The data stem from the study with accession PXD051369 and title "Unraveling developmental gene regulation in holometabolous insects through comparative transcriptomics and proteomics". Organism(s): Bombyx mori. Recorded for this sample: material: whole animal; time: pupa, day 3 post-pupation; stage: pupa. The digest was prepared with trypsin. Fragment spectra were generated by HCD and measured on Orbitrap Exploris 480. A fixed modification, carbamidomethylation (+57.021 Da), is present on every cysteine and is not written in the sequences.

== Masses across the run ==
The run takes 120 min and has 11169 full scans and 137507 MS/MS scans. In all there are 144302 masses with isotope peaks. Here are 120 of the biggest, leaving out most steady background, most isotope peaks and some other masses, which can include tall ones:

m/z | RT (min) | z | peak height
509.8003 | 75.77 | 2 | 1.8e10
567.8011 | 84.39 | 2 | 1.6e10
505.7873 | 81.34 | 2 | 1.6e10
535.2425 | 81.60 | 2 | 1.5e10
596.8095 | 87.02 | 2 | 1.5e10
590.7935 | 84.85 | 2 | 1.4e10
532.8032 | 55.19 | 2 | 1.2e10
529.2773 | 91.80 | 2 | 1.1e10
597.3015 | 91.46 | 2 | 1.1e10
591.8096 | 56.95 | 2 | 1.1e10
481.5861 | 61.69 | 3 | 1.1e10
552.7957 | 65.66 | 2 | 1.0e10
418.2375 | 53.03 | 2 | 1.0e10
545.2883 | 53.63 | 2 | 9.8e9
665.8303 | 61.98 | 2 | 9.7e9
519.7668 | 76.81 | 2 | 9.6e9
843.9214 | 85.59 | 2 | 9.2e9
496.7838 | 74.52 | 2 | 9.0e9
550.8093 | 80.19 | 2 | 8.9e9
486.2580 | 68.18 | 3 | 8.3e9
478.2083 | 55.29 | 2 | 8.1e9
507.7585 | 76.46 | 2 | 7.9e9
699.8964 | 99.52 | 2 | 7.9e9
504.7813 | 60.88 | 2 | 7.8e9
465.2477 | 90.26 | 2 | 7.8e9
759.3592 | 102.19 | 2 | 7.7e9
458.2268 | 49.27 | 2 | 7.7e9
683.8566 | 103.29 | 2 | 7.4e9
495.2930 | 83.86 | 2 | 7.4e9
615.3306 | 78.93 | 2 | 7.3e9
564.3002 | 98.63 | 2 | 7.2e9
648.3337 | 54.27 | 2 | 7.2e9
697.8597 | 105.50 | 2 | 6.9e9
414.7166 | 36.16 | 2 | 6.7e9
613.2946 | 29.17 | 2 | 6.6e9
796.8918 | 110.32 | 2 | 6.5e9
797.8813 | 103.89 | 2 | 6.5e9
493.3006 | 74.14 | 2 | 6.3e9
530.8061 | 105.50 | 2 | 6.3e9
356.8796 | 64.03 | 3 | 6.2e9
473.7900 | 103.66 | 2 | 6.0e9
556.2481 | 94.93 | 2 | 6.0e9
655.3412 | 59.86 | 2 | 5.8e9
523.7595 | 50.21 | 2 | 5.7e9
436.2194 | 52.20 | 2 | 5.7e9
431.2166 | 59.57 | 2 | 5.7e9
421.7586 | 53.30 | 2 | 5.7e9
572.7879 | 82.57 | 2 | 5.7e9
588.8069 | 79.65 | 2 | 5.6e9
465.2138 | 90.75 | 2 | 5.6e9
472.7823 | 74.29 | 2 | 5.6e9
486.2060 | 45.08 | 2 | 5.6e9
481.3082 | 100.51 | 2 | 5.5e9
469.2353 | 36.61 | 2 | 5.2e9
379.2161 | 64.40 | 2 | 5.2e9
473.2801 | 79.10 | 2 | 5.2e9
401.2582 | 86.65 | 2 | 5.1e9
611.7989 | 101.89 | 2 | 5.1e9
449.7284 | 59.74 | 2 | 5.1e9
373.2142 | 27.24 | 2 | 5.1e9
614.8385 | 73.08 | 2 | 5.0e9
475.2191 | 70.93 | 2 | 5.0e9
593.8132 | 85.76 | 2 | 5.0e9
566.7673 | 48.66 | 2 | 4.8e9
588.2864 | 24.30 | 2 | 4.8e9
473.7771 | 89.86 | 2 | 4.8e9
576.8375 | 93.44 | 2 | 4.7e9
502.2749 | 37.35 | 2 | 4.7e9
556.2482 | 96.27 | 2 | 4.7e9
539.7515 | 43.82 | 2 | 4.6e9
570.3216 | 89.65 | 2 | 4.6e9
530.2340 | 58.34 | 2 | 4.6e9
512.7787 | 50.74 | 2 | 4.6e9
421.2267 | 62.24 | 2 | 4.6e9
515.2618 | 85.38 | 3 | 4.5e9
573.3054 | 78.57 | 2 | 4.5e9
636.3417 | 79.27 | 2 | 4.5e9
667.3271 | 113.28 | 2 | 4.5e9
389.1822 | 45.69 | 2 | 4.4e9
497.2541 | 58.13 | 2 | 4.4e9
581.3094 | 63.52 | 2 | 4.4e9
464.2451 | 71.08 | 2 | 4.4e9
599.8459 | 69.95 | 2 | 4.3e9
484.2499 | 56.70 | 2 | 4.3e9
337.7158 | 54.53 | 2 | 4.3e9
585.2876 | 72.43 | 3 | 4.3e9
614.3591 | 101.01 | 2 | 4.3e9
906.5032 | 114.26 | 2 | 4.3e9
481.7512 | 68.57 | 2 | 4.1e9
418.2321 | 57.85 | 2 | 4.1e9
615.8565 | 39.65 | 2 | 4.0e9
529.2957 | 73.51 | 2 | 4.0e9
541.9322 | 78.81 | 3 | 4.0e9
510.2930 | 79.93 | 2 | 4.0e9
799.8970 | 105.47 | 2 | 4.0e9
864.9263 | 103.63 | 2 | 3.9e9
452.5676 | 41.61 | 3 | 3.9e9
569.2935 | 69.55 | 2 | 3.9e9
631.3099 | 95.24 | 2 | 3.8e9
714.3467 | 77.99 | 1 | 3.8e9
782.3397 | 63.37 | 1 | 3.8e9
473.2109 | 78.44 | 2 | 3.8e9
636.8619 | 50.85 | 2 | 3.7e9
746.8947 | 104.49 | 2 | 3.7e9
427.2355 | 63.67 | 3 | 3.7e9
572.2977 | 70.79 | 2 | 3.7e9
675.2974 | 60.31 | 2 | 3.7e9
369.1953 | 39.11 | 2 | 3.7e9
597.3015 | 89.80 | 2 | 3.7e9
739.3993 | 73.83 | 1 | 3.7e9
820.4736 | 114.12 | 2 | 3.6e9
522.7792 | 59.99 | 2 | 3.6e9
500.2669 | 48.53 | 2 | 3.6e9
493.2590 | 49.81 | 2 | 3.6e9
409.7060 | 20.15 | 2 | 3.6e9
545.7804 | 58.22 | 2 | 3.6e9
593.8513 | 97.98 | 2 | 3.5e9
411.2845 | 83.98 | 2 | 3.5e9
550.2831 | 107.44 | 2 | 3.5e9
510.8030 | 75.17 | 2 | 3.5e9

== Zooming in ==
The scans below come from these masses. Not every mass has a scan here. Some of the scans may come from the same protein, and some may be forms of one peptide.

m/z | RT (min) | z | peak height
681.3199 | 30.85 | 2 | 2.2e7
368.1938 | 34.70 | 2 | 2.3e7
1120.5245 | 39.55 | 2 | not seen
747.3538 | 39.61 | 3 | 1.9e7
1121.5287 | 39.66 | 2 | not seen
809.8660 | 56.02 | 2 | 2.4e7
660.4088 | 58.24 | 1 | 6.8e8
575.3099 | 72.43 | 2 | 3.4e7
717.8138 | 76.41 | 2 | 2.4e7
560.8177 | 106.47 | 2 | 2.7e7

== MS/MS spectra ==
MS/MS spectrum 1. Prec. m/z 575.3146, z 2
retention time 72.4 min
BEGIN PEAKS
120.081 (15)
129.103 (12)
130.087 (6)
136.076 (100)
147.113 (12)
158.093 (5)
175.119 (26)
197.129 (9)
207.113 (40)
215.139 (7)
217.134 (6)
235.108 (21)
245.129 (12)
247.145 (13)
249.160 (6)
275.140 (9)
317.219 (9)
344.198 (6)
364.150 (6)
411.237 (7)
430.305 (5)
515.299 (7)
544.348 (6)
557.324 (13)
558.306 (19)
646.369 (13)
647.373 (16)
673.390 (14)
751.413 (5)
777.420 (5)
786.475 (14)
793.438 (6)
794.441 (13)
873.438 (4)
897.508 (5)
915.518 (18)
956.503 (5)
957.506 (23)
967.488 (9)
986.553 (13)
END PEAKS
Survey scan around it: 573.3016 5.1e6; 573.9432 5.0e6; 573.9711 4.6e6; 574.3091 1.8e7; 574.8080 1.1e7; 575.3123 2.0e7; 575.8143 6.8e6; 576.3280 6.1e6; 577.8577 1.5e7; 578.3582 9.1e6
What it could be: {"YAEIENLGIK": 0.99}
Interpreted peaks: 129.103 y1-18, 130.087 y1-17, 136.076 Imm-Y, 147.113 y1, 207.113 a2, 235.108 b2, 317.219 y3, 364.150 b3, 430.305 y4, 544.348 y5, 673.390 y6, 786.475 y7, 897.508 y8-18, 915.518 y8, 986.553 y9

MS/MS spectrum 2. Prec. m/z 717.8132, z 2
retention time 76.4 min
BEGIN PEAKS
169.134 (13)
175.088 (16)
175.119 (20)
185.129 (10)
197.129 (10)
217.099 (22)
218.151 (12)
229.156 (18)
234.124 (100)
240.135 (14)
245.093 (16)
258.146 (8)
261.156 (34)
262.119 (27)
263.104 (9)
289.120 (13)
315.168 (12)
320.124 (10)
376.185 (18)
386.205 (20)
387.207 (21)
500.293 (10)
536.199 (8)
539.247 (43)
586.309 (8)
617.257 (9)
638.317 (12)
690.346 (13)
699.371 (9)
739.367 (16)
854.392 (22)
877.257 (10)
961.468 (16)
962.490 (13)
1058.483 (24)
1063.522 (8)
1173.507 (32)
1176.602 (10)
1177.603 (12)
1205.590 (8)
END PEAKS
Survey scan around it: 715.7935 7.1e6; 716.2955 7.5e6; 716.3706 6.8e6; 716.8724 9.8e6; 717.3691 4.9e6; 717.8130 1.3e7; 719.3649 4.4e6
What it could be: {"NFDGFDTVYDNK": 0.99}
Interpreted peaks: 234.124 a2, 245.093 b2-17, 261.156 y2, 262.119 b2, 263.104 int(FD), 320.124 int(FDG), 376.185 y3, 539.247 y4, 638.317 y5, 739.367 y6, 854.392 y7, 1058.483 y9, 1173.507 y10

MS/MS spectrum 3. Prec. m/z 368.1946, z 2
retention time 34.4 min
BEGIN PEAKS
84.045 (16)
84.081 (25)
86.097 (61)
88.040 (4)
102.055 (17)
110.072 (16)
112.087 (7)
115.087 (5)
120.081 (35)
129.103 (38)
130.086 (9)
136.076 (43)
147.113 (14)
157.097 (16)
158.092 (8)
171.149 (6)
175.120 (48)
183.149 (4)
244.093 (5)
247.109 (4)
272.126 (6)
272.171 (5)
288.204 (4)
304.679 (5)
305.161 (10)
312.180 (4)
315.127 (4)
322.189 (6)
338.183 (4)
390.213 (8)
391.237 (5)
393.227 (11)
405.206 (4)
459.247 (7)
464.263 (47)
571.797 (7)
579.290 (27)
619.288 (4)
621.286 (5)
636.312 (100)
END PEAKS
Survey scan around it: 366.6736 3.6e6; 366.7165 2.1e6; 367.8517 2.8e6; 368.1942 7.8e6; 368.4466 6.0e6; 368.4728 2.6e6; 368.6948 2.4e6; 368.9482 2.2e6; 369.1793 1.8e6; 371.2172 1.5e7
What it could be: {"VGDAAFR": 0.99}
Interpreted peaks: 88.040 Imm-D, 112.087 Imm-R-17, 120.081 Imm-F, 129.103 a2, 157.097 b2, 158.092 y1-17, 175.120 y1, 244.093 int(GDA), 272.126 b3, 305.161 y2-17, 322.189 y2, 393.227 y3, 464.263 y4, 579.290 y5, 619.288 y6-17, 636.312 y6

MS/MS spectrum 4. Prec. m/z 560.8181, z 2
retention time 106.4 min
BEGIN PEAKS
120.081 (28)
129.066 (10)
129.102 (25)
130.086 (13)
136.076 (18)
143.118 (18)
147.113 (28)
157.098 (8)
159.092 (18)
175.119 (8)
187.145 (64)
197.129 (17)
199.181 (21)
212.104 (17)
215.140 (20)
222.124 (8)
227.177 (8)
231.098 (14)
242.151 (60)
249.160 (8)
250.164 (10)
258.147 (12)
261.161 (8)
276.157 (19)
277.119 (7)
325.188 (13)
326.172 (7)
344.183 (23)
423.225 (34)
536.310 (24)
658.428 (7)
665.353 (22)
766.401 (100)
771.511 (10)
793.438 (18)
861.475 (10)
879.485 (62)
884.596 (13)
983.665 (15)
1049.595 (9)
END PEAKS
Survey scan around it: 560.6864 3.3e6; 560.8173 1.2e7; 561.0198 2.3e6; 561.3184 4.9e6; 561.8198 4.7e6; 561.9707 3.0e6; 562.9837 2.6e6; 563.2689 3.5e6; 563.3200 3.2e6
What it could be: {"AGLLTELFEK": 0.50, "AGLLTEIFEK": 0.50}
Interpreted peaks (top candidate): 120.081 Imm-F, 129.066 b2, 129.102 y1-18, 130.086 y1-17, 147.113 y1, 187.145 int(LT-28), 197.129 int(LT-18), 199.181 int(LL-28), 215.140 int(LT), 227.177 int(LL), 231.098 int(TE), 242.151 b3, 258.147 y2-18, 261.161 int(LF), 276.157 y2, 277.119 int(FE), 326.172 int(LTE-18), 344.183 int(LTE), 423.225 y3, 536.310 y4, 665.353 y5, 766.401 y6, 861.475 y7-18, 879.485 y7, 1049.595 y9

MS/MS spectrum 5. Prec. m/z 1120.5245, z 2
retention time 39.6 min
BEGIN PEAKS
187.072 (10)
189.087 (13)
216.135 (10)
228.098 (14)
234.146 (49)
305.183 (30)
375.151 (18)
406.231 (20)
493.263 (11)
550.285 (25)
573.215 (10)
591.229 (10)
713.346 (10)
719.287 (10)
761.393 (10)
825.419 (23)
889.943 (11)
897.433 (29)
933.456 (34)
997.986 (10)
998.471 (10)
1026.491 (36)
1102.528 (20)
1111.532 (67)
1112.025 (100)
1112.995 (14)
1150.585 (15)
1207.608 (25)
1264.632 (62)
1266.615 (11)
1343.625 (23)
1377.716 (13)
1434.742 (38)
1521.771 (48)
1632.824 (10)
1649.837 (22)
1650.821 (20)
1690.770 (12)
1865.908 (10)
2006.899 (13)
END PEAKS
What it could be: {"STGESEQSGLGGPRPSYGSTASK": 0.99}
Interpreted peaks: 187.072 int(GE), 189.087 b2, 216.135 y2-18, 228.098 b3-18, 234.146 y2, 305.183 y3, 375.151 b4, 406.231 y4, 493.263 y5, 550.285 y6, 573.215 b6-18, 591.229 b6, 713.346 y7, 719.287 b7, 761.393 y16^2+, 825.419 y17^2+, 889.943 y18^2+, 897.433 y9, 933.456 y19^2+, 997.986 y20^2+, 1026.491 y21^2+, 1111.532 parent-18^2+, 1112.025 parent-17^2+, 1150.585 y11, 1207.608 y12, 1264.632 y13, 1343.625 b14, 1377.716 y14, 1434.742 y15, 1521.771 y16, 1649.837 y17, 1690.770 b17, 1865.908 y19, 2006.899 b21

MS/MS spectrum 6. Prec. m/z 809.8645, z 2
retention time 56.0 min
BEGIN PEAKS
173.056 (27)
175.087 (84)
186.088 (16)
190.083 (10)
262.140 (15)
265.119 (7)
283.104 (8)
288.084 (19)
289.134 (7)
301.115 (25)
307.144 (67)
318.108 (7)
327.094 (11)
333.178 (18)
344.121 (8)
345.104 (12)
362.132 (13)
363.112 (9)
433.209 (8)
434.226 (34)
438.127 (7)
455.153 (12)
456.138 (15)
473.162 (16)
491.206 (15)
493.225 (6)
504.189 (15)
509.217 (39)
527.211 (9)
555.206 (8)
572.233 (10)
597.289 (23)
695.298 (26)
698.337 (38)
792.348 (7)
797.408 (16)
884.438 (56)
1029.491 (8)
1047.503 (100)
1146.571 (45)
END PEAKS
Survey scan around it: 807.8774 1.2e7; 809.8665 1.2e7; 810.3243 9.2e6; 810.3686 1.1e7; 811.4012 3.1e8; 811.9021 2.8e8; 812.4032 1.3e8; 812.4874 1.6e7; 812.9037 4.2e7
What it could be: {"GDDGQVYSVTYTADK": 0.99}
Interpreted peaks: 173.056 b2, 186.088 int(GQ), 262.140 y2, 265.119 int(TY), 288.084 b3, 301.115 int(DGQ), 327.094 b4-18, 333.178 y3, 345.104 b4, 434.226 y4, 455.153 b5-18, 456.138 b5-17, 473.162 b5, 555.206 b6-17, 572.233 b6, 597.289 y5, 698.337 y6, 797.408 y7, 884.438 y8, 1029.491 y9-18, 1047.503 y9, 1146.571 y10

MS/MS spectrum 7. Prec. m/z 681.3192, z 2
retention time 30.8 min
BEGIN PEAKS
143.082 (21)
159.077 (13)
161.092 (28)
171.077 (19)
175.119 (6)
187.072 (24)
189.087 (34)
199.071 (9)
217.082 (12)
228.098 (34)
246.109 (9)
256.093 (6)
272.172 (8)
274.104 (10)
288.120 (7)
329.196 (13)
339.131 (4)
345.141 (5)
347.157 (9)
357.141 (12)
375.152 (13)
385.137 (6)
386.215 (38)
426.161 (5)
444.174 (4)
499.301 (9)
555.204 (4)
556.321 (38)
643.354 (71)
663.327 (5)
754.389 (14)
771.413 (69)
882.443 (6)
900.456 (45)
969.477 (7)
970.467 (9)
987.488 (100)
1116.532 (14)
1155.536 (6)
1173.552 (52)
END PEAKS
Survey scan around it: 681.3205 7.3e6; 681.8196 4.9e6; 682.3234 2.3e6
Relative to scan 5, this peptide measures about 878.41 Da lighter. Shared peaks include scan 5's b2 and b4. Moved by the same mass: scan 5's y11 to 272.172 (y2 here), y12 to 329.196 (y3 here), y13 to 386.215 (y4 here), y14 to 499.301 (y5 here), y15 to 556.321 (y6 here).
What it could be: {"STGESEQSGLGGPR": 0.99}
Interpreted peaks: 159.077 int(TG), 161.092 a2, 171.077 b2-18, 175.119 y1, 187.072 int(GE), 189.087 b2, 199.071 int(ES-18), 217.082 int(ES), 228.098 b3-18, 246.109 b3, 256.093 int(GES-18), 272.172 y2, 274.104 int(GES), 288.120 int(TGE), 329.196 y3, 345.141 int(SEQ), 347.157 a4, 357.141 b4-18, 375.152 b4, 386.215 y4, 444.174 b5-18, 499.301 y5, 556.321 y6, 643.354 y7, 754.389 y8-17, 771.413 y8, 882.443 y9-18, 900.456 y9, 969.477 y10-18, 970.467 y10-17, 987.488 y10, 1116.532 y11, 1155.536 y12-18, 1173.552 y12

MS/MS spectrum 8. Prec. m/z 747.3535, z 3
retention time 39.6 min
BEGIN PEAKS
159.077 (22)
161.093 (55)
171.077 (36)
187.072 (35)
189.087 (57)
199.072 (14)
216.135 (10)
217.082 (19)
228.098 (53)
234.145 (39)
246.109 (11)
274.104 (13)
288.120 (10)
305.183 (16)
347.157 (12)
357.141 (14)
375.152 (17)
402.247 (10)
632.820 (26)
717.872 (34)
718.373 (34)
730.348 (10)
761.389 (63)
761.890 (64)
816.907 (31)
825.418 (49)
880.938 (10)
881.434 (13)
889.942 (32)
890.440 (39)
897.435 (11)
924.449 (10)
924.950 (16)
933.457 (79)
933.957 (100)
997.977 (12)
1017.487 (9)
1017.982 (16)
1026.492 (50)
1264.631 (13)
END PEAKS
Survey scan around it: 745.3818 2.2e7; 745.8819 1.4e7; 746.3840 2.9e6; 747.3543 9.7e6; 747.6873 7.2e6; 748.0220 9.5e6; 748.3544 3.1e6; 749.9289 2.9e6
Same neutral mass as scan 5, in a different charge state and at about the same time. Shared peaks include that scan's y9, y13, y16^2+, y17^2+, y18^2+, y19^2+, y20^2+ and y21^2+.
What it could be: {"STGESEQSGLGGPRPSYGSTASK": 0.99}
Interpreted peaks: 159.077 int(TG), 161.093 a2, 171.077 b2-18, 187.072 int(GE), 189.087 b2, 199.072 int(ES-18), 216.135 y2-18, 217.082 int(ES), 228.098 b3-18, 234.145 y2, 246.109 b3, 274.104 int(GES), 288.120 int(TGE), 305.183 y3, 347.157 a4, 357.141 b4-18, 375.152 b4, 632.820 y13^2+, 717.872 y15^2+, 718.373 y15^2+ M+1, 761.389 y16^2+, 761.890 y16^2+ M+1, 816.907 y17-17^2+, 825.418 y17^2+, 880.938 y18-18^2+, 881.434 y18-17^2+, 889.942 y18^2+, 890.440 y18^2+ M+1, 897.435 y9, 924.449 y19-18^2+, 924.950 y19-17^2+, 933.457 y19^2+, 933.957 y19^2+ M+1, 997.977 y20^2+, 1017.487 y21-18^2+, 1017.982 y21-17^2+, 1026.492 y21^2+, 1264.631 y13

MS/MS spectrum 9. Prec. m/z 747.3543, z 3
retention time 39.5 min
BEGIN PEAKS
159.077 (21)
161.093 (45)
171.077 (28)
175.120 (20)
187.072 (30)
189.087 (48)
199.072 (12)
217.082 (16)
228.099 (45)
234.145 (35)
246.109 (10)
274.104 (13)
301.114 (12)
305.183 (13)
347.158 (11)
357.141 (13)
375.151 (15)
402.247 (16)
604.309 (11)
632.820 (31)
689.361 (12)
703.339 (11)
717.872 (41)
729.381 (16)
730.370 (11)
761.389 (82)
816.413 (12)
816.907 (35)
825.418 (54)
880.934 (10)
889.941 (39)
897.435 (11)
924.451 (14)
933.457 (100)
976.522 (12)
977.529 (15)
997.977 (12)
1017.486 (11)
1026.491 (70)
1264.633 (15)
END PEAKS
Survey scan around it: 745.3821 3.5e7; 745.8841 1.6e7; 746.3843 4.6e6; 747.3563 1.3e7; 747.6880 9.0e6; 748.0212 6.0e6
Same precursor as scan 8 and at about the same time. Recurring here: scan 8's y13^2+, y15^2+, y16^2+, y17^2+, y18^2+, y19^2+, y20^2+ and y21^2+.
What it could be: {"STGESEQSGLGGPRPSYGSTASK": 0.99}
Interpreted peaks: 159.077 int(TG), 161.093 a2, 171.077 b2-18, 187.072 int(GE), 189.087 b2, 199.072 int(ES-18), 217.082 int(ES), 228.099 b3-18, 234.145 y2, 246.109 b3, 274.104 int(GES), 305.183 y3, 347.158 a4, 357.141 b4-18, 375.151 b4, 604.309 y12^2+, 632.820 y13^2+, 689.361 y14^2+, 717.872 y15^2+, 761.389 y16^2+, 816.413 y17-18^2+, 816.907 y17-17^2+, 825.418 y17^2+, 880.934 y18-18^2+, 889.941 y18^2+, 897.435 y9, 924.451 y19-18^2+, 933.457 y19^2+, 997.977 y20^2+, 1017.486 y21-18^2+, 1026.491 y21^2+, 1264.633 y13

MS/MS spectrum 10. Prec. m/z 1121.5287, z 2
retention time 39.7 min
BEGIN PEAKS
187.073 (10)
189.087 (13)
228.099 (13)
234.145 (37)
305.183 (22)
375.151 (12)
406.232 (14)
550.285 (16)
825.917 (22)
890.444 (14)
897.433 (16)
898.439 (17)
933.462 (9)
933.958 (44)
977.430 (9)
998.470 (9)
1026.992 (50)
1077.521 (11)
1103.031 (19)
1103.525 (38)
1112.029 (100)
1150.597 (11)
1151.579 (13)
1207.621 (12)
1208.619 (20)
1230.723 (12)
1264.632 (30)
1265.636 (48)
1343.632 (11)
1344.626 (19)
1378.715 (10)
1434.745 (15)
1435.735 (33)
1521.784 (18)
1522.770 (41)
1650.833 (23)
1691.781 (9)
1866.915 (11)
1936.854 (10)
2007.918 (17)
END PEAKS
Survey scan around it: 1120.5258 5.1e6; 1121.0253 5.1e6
What it could be: {"STGESEQ(deam)SGLGGPRPSYGSTASK with an M+1 precursor": 0.90}
Interpreted peaks: 187.073 int(GE), 189.087 b2, 228.099 b3-18, 234.145 y2, 305.183 y3, 375.151 b4, 406.232 y4, 550.285 y6, 825.917 y17^2+, 890.444 y18^2+, 897.433 y9, 898.439 y9 M+1, 933.958 y19^2+, 977.430 b10, 998.470 y20^2+, 1026.992 y21^2+, 1077.521 y22^2+, 1112.029 parent-18^2+, 1150.597 y11, 1207.621 y12, 1208.619 y12 M+1, 1264.632 y13, 1265.636 y13 M+1, 1344.626 b14, 1434.745 y15, 1521.784 y16, 1650.833 y17, 1691.781 b17, 1866.915 y19, 1936.854 b20, 2007.918 b21

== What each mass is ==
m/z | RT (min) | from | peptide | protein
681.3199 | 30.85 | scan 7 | STGESEQSGLGGPR | BmorCPR11
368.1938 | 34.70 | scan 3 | VGDAAFR | BmorCPR11
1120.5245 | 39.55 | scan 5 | STGESEQSGLGGPRPSYGSTASK | BmorCPR11
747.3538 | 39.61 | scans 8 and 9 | STGESEQSGLGGPRPSYGSTASK | BmorCPR11
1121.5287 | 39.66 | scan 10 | STGESEQ(deam)SGLGGPRPSYGSTASK with an M+1 precursor | BmorCPR11
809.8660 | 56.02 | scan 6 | GDDGQVYSVTYTADK | BmorCPR11
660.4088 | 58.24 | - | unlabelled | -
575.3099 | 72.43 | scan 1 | YAEIENLGIK | Serpin-22 (C0J8H1)
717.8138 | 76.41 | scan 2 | NFDGFDTVYDNK | Serpin-22 (C0J8H1)
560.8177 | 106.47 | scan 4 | AGLLTELFEK (I or L uncertain) | Serpin-22 (C0J8H1)

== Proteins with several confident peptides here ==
- Scans 1, 2 and 4: 3 peptides of Serpin-22 (100272187, C0J8H1). These scans cover residues 233-242 and 314-335 of its 392 residues.
- Scans 3, 5, 6, 7, 8, 9 and 10: 4 peptides of Putative cuticle protein (BmorCPR11, C0H6K2). These scans cover residues 85-114 and 193-207 of its 247 residues.